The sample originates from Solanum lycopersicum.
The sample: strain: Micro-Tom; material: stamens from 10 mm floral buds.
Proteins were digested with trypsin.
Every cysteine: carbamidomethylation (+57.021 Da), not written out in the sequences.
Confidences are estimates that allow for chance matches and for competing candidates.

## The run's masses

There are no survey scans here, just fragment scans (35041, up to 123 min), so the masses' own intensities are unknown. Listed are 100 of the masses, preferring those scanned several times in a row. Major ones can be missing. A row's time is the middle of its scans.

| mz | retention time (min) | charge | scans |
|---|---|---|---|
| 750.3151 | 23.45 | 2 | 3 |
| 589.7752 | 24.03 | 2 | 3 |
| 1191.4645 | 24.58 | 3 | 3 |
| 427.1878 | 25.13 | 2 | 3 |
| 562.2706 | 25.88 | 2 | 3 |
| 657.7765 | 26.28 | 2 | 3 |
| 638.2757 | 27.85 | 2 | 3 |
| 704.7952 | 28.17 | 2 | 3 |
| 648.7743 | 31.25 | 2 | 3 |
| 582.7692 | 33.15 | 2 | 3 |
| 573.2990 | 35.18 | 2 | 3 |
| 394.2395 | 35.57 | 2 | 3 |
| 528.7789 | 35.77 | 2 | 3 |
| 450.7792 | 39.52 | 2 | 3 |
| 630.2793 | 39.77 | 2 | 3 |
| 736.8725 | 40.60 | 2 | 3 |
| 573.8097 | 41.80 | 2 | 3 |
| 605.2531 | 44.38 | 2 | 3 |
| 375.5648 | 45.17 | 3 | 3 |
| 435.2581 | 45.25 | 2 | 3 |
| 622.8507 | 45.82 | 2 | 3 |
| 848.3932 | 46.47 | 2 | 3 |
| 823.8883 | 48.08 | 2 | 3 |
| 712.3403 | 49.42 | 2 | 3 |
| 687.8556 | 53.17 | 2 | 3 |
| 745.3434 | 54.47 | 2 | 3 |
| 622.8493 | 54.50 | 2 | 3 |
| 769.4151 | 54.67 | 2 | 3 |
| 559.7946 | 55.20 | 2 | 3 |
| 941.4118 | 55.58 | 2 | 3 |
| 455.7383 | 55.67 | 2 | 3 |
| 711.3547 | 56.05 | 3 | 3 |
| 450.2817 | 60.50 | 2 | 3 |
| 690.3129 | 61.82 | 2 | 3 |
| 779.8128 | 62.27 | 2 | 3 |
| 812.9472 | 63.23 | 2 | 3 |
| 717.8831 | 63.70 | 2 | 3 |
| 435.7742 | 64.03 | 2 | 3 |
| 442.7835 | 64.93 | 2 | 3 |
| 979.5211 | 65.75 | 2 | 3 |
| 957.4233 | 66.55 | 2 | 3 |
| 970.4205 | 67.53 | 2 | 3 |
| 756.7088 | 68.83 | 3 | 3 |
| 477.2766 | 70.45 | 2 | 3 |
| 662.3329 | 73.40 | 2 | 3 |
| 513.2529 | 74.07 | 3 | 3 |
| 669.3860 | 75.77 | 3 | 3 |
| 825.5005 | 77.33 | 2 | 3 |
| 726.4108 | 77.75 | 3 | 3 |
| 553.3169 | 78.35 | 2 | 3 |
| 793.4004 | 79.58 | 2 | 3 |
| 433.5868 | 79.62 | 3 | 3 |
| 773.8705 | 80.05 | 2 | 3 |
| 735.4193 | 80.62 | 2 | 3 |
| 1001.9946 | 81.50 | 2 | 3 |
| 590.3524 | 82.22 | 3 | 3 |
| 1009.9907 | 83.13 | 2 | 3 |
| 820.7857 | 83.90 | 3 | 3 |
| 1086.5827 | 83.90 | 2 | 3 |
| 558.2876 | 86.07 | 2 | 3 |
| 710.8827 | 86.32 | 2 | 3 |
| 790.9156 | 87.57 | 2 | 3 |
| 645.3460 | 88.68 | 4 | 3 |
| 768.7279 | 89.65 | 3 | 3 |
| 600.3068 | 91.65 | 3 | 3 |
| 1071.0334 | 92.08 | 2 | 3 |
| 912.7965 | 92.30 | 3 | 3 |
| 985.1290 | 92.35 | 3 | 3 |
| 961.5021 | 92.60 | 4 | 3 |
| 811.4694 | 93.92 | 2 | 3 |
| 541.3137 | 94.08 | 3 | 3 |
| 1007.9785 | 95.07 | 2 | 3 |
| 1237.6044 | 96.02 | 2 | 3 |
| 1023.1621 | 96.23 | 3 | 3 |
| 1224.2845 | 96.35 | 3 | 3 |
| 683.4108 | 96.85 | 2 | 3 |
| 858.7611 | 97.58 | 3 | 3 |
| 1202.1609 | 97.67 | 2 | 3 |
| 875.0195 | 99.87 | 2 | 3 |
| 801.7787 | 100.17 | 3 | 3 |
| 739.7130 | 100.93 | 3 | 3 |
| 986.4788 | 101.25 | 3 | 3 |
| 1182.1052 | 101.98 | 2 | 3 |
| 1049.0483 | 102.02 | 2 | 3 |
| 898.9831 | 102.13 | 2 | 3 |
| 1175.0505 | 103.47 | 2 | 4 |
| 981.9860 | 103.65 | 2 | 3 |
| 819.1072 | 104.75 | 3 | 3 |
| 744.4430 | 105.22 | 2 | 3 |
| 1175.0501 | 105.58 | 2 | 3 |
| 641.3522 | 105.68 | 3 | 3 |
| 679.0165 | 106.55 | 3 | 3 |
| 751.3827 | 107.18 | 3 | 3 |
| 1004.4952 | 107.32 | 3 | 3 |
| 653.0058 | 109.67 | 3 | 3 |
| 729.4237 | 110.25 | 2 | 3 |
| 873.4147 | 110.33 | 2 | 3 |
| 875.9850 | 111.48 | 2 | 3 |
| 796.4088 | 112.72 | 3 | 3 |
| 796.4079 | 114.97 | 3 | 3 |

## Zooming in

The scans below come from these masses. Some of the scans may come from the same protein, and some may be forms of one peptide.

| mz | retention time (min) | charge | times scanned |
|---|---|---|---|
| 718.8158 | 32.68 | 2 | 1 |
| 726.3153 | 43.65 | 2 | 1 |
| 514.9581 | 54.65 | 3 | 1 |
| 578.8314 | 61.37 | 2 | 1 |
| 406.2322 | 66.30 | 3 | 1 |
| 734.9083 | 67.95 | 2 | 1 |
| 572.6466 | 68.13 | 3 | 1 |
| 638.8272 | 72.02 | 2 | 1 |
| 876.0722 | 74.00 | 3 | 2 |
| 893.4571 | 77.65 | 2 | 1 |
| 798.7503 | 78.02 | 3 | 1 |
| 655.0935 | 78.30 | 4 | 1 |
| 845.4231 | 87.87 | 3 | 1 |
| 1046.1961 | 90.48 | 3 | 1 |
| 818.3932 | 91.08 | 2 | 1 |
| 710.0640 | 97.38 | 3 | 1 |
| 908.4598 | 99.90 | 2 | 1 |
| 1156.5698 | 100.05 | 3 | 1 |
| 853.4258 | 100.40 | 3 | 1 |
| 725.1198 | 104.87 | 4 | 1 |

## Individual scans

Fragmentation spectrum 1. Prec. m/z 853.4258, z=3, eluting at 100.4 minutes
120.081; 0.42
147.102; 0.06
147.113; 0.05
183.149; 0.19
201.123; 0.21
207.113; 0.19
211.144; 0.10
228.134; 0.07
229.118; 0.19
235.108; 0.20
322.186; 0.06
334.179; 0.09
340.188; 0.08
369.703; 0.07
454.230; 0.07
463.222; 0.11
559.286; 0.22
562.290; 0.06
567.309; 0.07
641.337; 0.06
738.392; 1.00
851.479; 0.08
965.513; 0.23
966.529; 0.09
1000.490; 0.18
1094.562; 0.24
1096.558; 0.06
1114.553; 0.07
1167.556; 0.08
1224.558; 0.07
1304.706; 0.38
Peak identities:
322.186 y2
641.337 y5
738.392 y6
369.703 y6++
851.479 y7
965.513 y8
1094.562 y9
1304.706 y11
235.108 b2
334.179 b3
463.222 b4
562.290 b5
207.113 a2
183.149 PI-CO internal
201.123 VE-CO internal
211.144 PI internal
228.134 VQ internal
229.118 VE internal
340.188 PIE internal
454.230 PIEN internal
120.081 imm. F
Rank 1: SFVEVQSDSQFPIENLPYGVFR, high, 99%
Protein: Fumarylacetoacetase (LOC101261704, A0A3Q7FZV2)

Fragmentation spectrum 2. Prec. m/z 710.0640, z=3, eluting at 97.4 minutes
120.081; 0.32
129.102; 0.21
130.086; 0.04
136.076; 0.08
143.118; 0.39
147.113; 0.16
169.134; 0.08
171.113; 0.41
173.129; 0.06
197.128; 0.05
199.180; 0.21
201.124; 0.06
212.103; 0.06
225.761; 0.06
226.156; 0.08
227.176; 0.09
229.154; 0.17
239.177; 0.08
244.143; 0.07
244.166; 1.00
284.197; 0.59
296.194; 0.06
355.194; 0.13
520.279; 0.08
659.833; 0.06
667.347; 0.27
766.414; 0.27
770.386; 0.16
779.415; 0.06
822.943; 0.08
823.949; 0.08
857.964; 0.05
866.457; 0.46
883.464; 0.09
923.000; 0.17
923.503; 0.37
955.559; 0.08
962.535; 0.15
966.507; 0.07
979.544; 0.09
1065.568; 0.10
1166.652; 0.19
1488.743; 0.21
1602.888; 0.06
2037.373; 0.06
Peak identities:
147.113 y1
244.166 y2
520.279 y4
667.347 y5
766.414 y6
962.535 y8
822.943 y14++
866.457 y15++
923.000 y16++
979.544 y17++
171.113 b2
284.197 b3
955.559 b9
1166.652 b11
129.102 y1-H2O
130.086 y1-NH3
226.156 y2-H2O
355.194 y3-H2O
143.118 a2
169.134 PV-CO internal
173.129 LS-CO internal
197.128 PV internal
199.180 LL-CO internal
201.124 LS internal
212.103 PN internal
227.176 LL internal
120.081 imm. F
923.503 y16++ 13C
Rank 1: GLLLSSIRDPNPVVFFEPK, high, 99%
Protein: 3-methyl-2-oxobutanoate dehydrogenase (2-methylpropanoyl-transferring) (LOC101254327, A0A3Q7EDH1)

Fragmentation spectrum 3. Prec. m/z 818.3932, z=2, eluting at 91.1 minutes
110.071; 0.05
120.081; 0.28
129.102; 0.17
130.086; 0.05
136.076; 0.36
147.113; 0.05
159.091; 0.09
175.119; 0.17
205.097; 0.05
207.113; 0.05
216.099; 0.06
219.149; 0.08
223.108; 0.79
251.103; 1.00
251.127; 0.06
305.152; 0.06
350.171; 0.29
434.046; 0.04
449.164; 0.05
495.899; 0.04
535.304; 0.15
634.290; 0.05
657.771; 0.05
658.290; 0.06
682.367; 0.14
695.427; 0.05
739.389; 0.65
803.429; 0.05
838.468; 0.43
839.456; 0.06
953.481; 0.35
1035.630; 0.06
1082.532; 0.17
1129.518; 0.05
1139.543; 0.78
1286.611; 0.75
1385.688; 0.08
Peak identities:
175.119 y1
535.304 y5
682.367 y6
739.389 y7
838.468 y8
953.481 y9
1082.532 y10
1139.543 y11
1286.611 y12
1385.688 y13
251.103 b2
350.171 b3
223.108 a2
205.097 FG internal
449.164 FGED internal
120.081 imm. F
136.076 imm. Y
Rank 1: SYVFGEDVGFGGVFR, high, 99%
Protein: 3-methyl-2-oxobutanoate dehydrogenase (2-methylpropanoyl-transferring) (LOC101254327, A0A3Q7EDH1)

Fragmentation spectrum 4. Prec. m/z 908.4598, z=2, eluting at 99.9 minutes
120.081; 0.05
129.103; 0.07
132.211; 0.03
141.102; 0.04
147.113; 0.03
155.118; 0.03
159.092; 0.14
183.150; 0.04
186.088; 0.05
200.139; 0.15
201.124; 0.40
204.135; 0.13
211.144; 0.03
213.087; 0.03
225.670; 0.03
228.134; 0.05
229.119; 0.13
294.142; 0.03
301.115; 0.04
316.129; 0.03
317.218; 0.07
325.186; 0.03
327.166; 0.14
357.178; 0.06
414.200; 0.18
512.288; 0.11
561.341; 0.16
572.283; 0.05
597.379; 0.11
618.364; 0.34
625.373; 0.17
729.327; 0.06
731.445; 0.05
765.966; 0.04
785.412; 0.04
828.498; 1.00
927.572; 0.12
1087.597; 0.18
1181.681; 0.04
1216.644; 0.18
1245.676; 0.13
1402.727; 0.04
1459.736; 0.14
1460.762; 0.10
Peak identities:
147.113 y1
204.135 y2
317.218 y3
561.341 y5
618.364 y6
731.445 y7
828.498 y8
927.572 y9
1087.597 y10
1216.644 y11
1402.727 y12
1459.736 y13
229.119 b2
357.178 b3
414.200 b4
729.327 b6
129.103 y1-H2O
201.124 a2
183.150 PL-CO internal
186.088 QG internal
211.144 PL internal
316.129 WE internal
512.288 PLGPF internal
625.373 PLGPFL internal
120.081 imm. F
159.092 imm. W
Rank 1: DIQGWECVPLGPFLGK, high, 99%
Protein: Fumarylacetoacetase (LOC101261704, A0A3Q7FZV2)

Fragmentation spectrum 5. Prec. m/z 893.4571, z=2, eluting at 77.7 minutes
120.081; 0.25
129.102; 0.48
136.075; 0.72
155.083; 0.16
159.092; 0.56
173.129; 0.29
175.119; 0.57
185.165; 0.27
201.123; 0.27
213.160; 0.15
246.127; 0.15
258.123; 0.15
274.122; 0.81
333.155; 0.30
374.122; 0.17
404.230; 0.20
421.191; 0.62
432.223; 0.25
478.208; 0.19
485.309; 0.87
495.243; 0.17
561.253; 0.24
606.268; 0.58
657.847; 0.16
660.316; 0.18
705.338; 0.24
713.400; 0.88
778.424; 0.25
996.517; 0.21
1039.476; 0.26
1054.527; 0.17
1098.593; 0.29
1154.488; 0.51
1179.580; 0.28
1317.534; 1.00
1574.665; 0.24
Peak identities: -
Rank 1: no confident match

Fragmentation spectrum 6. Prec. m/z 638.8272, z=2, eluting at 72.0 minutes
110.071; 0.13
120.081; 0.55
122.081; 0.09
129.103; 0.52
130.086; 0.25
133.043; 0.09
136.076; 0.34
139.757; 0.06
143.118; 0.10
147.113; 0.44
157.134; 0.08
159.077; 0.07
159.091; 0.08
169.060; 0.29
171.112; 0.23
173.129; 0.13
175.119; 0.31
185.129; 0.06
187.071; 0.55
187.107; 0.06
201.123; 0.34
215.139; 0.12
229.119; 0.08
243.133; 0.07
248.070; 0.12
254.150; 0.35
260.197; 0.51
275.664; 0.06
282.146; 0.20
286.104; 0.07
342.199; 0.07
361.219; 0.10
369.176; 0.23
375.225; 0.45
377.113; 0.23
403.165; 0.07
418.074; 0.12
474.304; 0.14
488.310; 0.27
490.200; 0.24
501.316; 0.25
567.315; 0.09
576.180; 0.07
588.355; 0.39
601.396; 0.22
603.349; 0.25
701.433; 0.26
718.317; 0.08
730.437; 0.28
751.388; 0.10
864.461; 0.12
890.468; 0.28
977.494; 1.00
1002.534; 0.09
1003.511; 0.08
Peak identities:
147.113 y1
260.197 y2
375.225 y3
488.310 y4
601.396 y5
730.437 y6
890.468 y7
977.494 y8
187.071 b2
129.103 y1-H2O
130.086 y1-NH3
169.060 b2-H2O
282.146 b3-H2O
369.176 b4-H2O
159.077 a2
143.118 GI-CO internal
171.112 GI internal
173.129 IS-CO internal
201.123 IS internal
215.139 EL-CO internal
229.119 ID internal
243.133 EL internal
248.070 SC internal
377.113 SCE internal
403.165 CEL internal
490.200 ISCE internal
133.043 imm. C(cam)
Rank 1: EGISCELIDLK, high, 99%
Protein: 3-methyl-2-oxobutanoate dehydrogenase (2-methylpropanoyl-transferring) (LOC101254327, A0A3Q7EDH1)

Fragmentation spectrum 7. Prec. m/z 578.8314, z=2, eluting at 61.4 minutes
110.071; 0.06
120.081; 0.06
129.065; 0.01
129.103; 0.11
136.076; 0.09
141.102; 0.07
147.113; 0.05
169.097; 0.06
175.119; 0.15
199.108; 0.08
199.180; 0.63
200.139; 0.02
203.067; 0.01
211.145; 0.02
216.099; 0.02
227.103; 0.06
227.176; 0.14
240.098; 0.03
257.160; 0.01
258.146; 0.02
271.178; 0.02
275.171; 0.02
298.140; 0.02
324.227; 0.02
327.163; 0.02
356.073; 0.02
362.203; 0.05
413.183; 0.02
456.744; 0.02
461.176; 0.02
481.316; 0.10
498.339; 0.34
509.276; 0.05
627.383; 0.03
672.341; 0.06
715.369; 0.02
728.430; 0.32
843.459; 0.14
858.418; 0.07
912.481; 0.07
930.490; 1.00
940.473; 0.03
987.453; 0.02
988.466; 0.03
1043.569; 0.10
Peak identities:
175.119 y1
498.339 y4
627.383 y5
728.430 y6
843.459 y7
930.490 y8
1043.569 y9
227.176 b2
271.178 y2-NH3
481.316 y4-NH3
912.481 y8-H2O
456.744 y8-H2O++
199.180 a2
199.108 EP-CO internal
203.067 SD internal
211.145 PI internal
227.103 EP internal
324.227 PIL internal
Rank 1: LLSDTEPILR, high, 99%
Protein: Fumarylacetoacetase (LOC101261704, A0A3Q7FZV2)

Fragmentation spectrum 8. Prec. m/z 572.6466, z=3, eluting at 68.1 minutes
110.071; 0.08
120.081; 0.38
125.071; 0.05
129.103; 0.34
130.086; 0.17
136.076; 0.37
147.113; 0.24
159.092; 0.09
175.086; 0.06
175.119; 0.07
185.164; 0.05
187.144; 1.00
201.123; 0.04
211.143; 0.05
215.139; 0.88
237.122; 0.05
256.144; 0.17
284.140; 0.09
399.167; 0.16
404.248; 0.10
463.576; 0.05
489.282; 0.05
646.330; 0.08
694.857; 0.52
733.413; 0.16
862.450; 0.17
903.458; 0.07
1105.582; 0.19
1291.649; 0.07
Peak identities:
147.113 y1
404.248 y4
733.413 y7
862.450 y8
1105.582 y10
1291.649 y11
646.330 y11++
694.857 y12++
463.576 y12+++
215.139 b2
129.103 y1-H2O
130.086 y1-NH3
187.144 a2
201.123 TV internal
211.143 IP internal
256.144 PW-CO internal
284.140 PW internal
399.167 PWD internal
159.092 imm. W
Rank 1: TLIPWDKETVEASVK, high, 99%
Protein: 3-methyl-2-oxobutanoate dehydrogenase (2-methylpropanoyl-transferring) (LOC101254327, A0A3Q7EDH1)

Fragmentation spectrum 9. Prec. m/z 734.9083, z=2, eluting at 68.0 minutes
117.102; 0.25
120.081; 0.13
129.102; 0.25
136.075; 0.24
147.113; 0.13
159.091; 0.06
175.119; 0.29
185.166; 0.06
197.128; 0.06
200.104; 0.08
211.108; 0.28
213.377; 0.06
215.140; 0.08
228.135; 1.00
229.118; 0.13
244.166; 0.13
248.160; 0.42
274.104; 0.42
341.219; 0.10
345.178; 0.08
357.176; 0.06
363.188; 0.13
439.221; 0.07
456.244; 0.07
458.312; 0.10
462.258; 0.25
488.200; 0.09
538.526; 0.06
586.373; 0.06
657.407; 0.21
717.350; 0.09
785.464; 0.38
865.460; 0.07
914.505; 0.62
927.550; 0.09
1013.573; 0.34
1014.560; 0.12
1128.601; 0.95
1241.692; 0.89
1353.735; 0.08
Peak identities:
175.119 y1
458.312 y4
586.373 y5
657.407 y6
785.464 y7
914.505 y8
1013.573 y9
1128.601 y10
1241.692 y11
228.135 b2
341.219 b3
456.244 b4
211.108 b2-NH3
439.221 b4-NH3
200.104 QA internal
229.118 ID internal
357.176 QID internal
Rank 1: VQIDVEQAQALVR, high, 99%
Protein: C2H2-type domain-containing protein (LOC101252107, A0A3Q7E988)

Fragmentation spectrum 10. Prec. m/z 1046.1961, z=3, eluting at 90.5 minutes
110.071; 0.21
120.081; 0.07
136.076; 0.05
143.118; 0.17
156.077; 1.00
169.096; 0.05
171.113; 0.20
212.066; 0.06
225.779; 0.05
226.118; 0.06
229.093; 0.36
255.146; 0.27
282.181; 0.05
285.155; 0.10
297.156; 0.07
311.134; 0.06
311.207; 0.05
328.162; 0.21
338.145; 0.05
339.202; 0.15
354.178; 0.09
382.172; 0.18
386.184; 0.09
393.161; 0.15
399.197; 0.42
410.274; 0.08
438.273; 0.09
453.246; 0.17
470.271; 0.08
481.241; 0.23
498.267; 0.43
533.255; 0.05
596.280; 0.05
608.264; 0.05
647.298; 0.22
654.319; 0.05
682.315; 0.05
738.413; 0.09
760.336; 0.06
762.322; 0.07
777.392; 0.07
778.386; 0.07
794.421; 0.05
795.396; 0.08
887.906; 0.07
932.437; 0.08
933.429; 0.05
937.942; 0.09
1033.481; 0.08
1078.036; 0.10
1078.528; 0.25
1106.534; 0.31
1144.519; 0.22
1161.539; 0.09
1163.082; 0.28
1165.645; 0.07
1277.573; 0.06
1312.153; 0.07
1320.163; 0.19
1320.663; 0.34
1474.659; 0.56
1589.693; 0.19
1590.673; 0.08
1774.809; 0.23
Peak identities: -
Rank 1: no confident match

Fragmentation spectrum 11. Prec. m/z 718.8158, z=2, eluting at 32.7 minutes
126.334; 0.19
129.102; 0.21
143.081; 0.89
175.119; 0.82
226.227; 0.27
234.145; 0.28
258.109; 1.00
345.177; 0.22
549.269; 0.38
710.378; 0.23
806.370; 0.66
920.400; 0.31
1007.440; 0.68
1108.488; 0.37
Peak identities:
234.145 y2
549.269 y4
806.370 y7
920.400 y8
1007.440 y9
1108.488 y10
143.081 b2
258.109 b3
129.102 y1-H2O
345.177 y3-H2O
Rank 1: AADATSNGAEWESK, high, 99%
Protein: C2H2-type domain-containing protein (LOC101252107, A0A3Q7E988)

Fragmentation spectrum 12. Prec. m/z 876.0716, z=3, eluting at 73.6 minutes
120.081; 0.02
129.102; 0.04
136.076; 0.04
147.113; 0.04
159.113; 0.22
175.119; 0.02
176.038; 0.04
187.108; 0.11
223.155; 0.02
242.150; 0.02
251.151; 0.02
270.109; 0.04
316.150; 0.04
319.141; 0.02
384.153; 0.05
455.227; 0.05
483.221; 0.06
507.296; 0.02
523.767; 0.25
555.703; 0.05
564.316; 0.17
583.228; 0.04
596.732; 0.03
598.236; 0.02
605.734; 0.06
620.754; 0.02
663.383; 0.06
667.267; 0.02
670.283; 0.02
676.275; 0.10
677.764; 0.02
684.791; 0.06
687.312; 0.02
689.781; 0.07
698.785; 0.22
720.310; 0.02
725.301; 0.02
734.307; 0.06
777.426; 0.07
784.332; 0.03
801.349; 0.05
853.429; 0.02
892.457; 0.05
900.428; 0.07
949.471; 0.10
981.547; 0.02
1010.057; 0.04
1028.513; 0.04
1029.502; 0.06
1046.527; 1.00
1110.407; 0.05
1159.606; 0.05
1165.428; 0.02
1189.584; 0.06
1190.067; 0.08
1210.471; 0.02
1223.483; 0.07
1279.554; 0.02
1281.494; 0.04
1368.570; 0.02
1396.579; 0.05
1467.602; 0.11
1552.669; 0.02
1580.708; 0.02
Peak identities: -
Rank 1: not identified

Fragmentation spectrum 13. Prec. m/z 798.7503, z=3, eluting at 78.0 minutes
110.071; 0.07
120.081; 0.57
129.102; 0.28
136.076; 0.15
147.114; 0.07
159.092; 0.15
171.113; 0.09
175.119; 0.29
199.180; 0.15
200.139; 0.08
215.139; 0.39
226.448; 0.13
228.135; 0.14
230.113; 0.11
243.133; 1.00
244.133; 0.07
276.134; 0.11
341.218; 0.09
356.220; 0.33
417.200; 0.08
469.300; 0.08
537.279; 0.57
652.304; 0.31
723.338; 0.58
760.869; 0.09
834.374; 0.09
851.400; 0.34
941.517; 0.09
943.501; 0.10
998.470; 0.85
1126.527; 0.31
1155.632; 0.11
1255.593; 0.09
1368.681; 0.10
Peak identities:
175.119 y1
537.279 y4
652.304 y5
723.338 y6
851.400 y7
998.470 y8
1126.527 y9
243.133 b2
356.220 b3
469.300 b4
1155.632 b10
834.374 y7-NH3
417.200 y7-H2O++
215.139 a2
200.139 NL-CO internal
228.135 NL internal
276.134 QF internal
120.081 imm. F
Rank 1: IELLVDKTENLQFQADSFQR, high, 99%
Protein: Vesicle-associated membrane protein 727 (LOC101264388, A0A3Q7IQM5)

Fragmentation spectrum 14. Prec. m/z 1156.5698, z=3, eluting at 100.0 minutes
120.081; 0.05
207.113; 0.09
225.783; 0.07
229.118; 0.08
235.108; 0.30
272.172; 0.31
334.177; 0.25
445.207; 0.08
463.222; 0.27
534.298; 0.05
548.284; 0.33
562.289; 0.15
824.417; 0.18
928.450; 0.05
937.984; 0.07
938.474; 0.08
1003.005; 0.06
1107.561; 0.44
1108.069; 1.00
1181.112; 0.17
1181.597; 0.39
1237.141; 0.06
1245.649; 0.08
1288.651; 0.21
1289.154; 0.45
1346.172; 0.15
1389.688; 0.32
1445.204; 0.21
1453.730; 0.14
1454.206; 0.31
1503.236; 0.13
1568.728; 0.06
Relative to scan 1, this peptide measures about 909.43 Da heavier. Recurring here: scan 1's b2, b3, b4 and b5. Moved by the same mass, divided by the ion's charge: scan 1's y6++ to 824.417 (y14++ here).
Peak identities:
272.172 y2
548.284 y4
928.450 y8
824.417 y14++
937.984 y16++
1107.561 y19++
1181.112 y20++
1288.651 y22++
1346.172 y23++
1389.688 y24++
1453.730 y25++
1503.236 y26++
235.108 b2
334.177 b3
463.222 b4
562.289 b5
1445.204 y25-NH3++
445.207 b4-H2O
207.113 a2
229.118 VE internal
120.081 imm. F
1108.069 y19++ 13C
1289.154 y22++ 13C
Rank 1: SFVEVQSDSQFPIENLPYGVFRPAPDFEPR, fairly high, 90%
Protein: Fumarylacetoacetase (LOC101261704, A0A3Q7FZV2)

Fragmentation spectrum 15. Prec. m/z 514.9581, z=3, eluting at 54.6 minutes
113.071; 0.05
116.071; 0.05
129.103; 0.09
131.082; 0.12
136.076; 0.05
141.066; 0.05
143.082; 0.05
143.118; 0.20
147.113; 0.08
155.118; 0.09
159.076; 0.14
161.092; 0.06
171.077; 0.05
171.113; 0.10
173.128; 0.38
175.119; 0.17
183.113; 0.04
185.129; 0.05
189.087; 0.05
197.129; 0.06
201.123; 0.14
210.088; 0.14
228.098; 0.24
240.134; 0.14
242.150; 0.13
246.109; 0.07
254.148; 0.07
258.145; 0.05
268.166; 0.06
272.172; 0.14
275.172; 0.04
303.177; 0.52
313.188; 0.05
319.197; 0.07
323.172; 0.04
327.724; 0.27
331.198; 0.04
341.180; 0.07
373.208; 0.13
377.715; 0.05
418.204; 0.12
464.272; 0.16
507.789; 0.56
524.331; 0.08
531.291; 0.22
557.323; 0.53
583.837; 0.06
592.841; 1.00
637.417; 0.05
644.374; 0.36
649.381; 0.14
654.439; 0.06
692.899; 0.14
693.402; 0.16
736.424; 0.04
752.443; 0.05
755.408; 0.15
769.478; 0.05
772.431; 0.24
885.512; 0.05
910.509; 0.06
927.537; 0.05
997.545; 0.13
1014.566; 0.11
Peak identities:
175.119 y1
272.172 y2
654.439 y5
327.724 y5++
927.537 y8
464.272 y8++
1014.566 y9
507.789 y9++
557.323 y10++
592.841 y11++
649.381 y12++
692.899 y13++
159.076 b2
246.109 b3
524.331 y4-NH3
637.417 y5-NH3
752.443 y6-NH3
910.509 y8-NH3
997.545 y9-NH3
583.837 y11-H2O++
141.066 b2-H2O
228.098 b3-H2O
341.180 b4-H2O
131.082 a2
143.118 AV-CO internal
171.113 AV internal
173.128 SI-CO internal
183.113 SI-H2O internal
185.129 IA internal
201.123 SI internal
240.134 AVS-H2O internal
258.145 AVS internal
693.402 y13++ 13C
Rank 1: ASSIAVSGTDIIRPR, high, 99%
Protein: Fumarylacetoacetase (LOC101261704, A0A3Q7FZV2)

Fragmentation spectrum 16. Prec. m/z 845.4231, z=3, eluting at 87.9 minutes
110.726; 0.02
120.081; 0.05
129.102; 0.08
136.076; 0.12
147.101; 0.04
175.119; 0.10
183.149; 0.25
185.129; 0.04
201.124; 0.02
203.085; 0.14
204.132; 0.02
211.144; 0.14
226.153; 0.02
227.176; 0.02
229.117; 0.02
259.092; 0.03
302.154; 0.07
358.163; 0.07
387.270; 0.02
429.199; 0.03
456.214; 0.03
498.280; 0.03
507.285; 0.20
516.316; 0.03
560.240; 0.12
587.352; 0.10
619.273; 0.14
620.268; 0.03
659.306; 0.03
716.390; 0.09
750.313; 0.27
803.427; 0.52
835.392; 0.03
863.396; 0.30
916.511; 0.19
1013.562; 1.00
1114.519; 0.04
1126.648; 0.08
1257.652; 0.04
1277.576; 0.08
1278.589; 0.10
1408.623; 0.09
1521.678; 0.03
Peak identities:
175.119 y1
387.270 y3
516.316 y4
587.352 y5
716.390 y6
803.427 y7
916.511 y8
1013.562 y9
507.285 y9++
1126.648 y10
203.085 b2
302.154 b3
560.240 b5
659.306 b6
1114.519 b10
1277.576 b11
1408.623 b12
498.280 y9-H2O++
183.149 LP-CO internal
201.124 LS internal
211.144 LP internal
226.153 PK internal
229.117 VE internal
259.092 EE internal
358.163 VEE internal
429.199 AVEE internal
619.273 PKDDY internal
750.313 PKDDYM internal
136.076 imm. Y
1278.589 b11 13C
Rank 1: MAVEEVPKDDYMLPLSEAEVLR, high, 99%
Protein: 3-methyl-2-oxobutanoate dehydrogenase (2-methylpropanoyl-transferring) (LOC101254327, A0A3Q7EDH1)

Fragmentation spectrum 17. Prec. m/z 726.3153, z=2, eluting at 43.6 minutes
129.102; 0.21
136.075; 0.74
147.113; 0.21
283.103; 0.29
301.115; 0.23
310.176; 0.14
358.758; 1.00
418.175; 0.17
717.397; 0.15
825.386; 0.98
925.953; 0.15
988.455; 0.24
Peak identities:
147.113 y1
310.176 y2
825.386 y7
988.455 y8
301.115 b3
129.102 y1-H2O
283.103 b3-H2O
136.075 imm. Y
Rank 1: EGNYYGAQQMYK, fairly high, 90%
Protein: Golgi to ER traffic protein 4 homolog (LOC101255862, A0A3Q7J5B0)

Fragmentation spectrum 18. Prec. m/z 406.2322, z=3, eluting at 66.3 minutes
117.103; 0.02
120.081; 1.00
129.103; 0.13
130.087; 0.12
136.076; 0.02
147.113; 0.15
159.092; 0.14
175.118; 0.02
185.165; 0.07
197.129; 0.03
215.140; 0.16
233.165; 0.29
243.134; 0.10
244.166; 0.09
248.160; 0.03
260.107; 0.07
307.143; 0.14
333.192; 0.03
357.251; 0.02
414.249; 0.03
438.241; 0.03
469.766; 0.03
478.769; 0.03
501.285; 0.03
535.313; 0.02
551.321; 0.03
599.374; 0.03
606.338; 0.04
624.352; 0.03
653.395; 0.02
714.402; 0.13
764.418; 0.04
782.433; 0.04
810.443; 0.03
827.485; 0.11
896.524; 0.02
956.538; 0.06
Peak identities:
147.113 y1
333.192 y2
501.285 y4
714.402 y6
827.485 y7
414.249 y7++
956.538 y8
478.769 y8++
535.313 y9++
129.103 y1-H2O
130.087 y1-NH3
469.766 y8-H2O++
233.165 a2
215.140 LE-CO internal
243.134 LE internal
120.081 imm. F
159.092 imm. W
Rank 1: FLELGRPAWK, high, 99%
Protein: Fumarylacetoacetase (LOC101261704, A0A3Q7FZV2)

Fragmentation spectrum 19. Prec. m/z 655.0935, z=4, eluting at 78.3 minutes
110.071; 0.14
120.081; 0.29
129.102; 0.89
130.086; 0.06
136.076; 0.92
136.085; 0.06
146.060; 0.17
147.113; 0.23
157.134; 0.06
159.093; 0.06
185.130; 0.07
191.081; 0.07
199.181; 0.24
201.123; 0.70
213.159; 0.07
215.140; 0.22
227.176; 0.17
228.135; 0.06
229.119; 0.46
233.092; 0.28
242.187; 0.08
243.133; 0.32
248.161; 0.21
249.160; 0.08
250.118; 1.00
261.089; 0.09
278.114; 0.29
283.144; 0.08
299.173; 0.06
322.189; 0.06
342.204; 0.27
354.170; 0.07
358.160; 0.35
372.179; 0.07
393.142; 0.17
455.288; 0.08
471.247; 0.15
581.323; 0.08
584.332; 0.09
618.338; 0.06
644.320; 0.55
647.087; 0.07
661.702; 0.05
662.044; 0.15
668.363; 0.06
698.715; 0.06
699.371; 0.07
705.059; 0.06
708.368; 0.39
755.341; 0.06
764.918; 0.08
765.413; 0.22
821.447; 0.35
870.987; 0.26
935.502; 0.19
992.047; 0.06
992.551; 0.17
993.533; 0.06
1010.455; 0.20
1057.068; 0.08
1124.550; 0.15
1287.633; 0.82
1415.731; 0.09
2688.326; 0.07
Peak identities:
147.113 y1
248.161 y2
581.323 y5
668.363 y6
1287.633 y12
644.320 y12++
1415.731 y13
708.368 y13++
764.918 y14++
821.447 y15++
870.987 y16++
935.502 y17++
992.047 y18++
661.702 y18+++
278.114 b2
393.142 b3
129.102 y1-H2O
130.086 y1-NH3
201.123 y4-NH3++
699.371 y13-H2O++
261.089 b2-NH3
250.118 a2
199.181 LI-CO internal
213.159 VL internal
215.140 IE-CO internal
227.176 LI internal
229.119 DI internal
242.187 IK internal
243.133 IE internal
342.204 LEV internal
358.160 DIE internal
372.179 ELE internal
455.288 LEVL internal
471.247 DIEL internal
110.071 imm. H
136.076 imm. Y
Rank 1: NYDIELEVLIKPAGQEHSYAVTK, high, 99%
Protein: Fumarylacetoacetase (LOC101261704, A0A3Q7FZV2)

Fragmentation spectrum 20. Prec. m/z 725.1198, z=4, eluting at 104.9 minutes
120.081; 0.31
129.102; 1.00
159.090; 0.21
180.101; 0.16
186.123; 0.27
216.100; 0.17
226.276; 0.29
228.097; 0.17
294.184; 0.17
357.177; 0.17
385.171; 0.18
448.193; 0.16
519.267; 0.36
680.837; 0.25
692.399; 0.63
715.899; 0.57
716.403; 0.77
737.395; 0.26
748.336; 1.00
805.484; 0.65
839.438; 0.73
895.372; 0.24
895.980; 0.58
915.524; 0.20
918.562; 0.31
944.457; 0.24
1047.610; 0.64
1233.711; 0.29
Peak identities:
519.267 y4
748.336 y6
895.372 y7
448.193 y7++
680.837 b13++
737.395 b14++
839.438 b16++
895.980 b17++
944.457 y8-CH4SO
120.081 imm. F
159.090 imm. W
Rank 1: LGKPIDVNEAADHIFGLVLM(+15.99)NDWSAR, fairly high, 90%
Protein: Fumarylacetoacetase (LOC101261704, A0A3Q7FZV2)

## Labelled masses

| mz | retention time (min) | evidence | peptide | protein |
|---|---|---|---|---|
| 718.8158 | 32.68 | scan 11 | AADATSNGAEWESK | C2H2-type domain-containing protein (A0A3Q7E988) |
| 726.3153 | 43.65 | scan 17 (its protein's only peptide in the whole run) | EGNYYGAQQMYK | Golgi to ER traffic protein 4 homolog (A0A3Q7J5B0) (rests on one peptide) |
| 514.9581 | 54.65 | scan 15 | ASSIAVSGTDIIRPR | Fumarylacetoacetase (A0A3Q7FZV2) |
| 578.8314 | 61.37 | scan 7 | LLSDTEPILR | Fumarylacetoacetase (A0A3Q7FZV2) |
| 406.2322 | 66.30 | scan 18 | FLELGRPAWK | Fumarylacetoacetase (A0A3Q7FZV2) |
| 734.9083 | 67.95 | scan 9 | VQIDVEQAQALVR | C2H2-type domain-containing protein (A0A3Q7E988) |
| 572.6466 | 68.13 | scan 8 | TLIPWDKETVEASVK | 3-methyl-2-oxobutanoate dehydrogenase (2-methylpropanoyl-transferring) (A0A3Q7EDH1) |
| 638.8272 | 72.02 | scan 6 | EGISCELIDLK | 3-methyl-2-oxobutanoate dehydrogenase (2-methylpropanoyl-transferring) (A0A3Q7EDH1) |
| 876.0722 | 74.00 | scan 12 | unassigned | - |
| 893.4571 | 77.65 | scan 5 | unassigned | - |
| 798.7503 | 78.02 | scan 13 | IELLVDKTENLQFQADSFQR | Vesicle-associated membrane protein 727 (A0A3Q7IQM5) |
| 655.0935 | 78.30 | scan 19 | NYDIELEVLIKPAGQEHSYAVTK | Fumarylacetoacetase (A0A3Q7FZV2) |
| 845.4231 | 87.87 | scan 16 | MAVEEVPKDDYMLPLSEAEVLR | 3-methyl-2-oxobutanoate dehydrogenase (2-methylpropanoyl-transferring) (A0A3Q7EDH1) |
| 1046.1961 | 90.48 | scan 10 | unassigned | - |
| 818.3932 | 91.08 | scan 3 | SYVFGEDVGFGGVFR | 3-methyl-2-oxobutanoate dehydrogenase (2-methylpropanoyl-transferring) (A0A3Q7EDH1) |
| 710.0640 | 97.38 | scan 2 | GLLLSSIRDPNPVVFFEPK | 3-methyl-2-oxobutanoate dehydrogenase (2-methylpropanoyl-transferring) (A0A3Q7EDH1) |
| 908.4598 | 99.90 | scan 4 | DIQGWECVPLGPFLGK | Fumarylacetoacetase (A0A3Q7FZV2) |
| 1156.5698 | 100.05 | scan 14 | SFVEVQSDSQFPIENLPYGVFRPAPDFEPR | Fumarylacetoacetase (A0A3Q7FZV2) |
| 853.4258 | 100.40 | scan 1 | SFVEVQSDSQFPIENLPYGVFR | Fumarylacetoacetase (A0A3Q7FZV2) |
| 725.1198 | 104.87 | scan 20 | LGKPIDVNEAADHIFGLVLM(+15.99)NDWSAR | Fumarylacetoacetase (A0A3Q7FZV2) |

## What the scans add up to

- Scans 1, 4, 7, 14, 15, 18, 19 and 20: 8 peptides of Fumarylacetoacetase (LOC101261704, A0A3Q7FZV2). These scans cover residues 5-34, 74-83, 92-101, 167-181, 216-257 and 298-320 of its 420 residues.
- Scans 2, 3, 6, 8 and 16: 5 peptides of 3-methyl-2-oxobutanoate dehydrogenase (2-methylpropanoyl-transferring) (LOC101254327, A0A3Q7EDH1). These scans cover residues 58-72, 190-208, 213-234 and 261-286 of its 358 residues.
- Scans 9 and 11: 2 peptides of C2H2-type domain-containing protein (LOC101252107, A0A3Q7E988). These scans cover residues 357-369 and 456-469 of its 748 residues.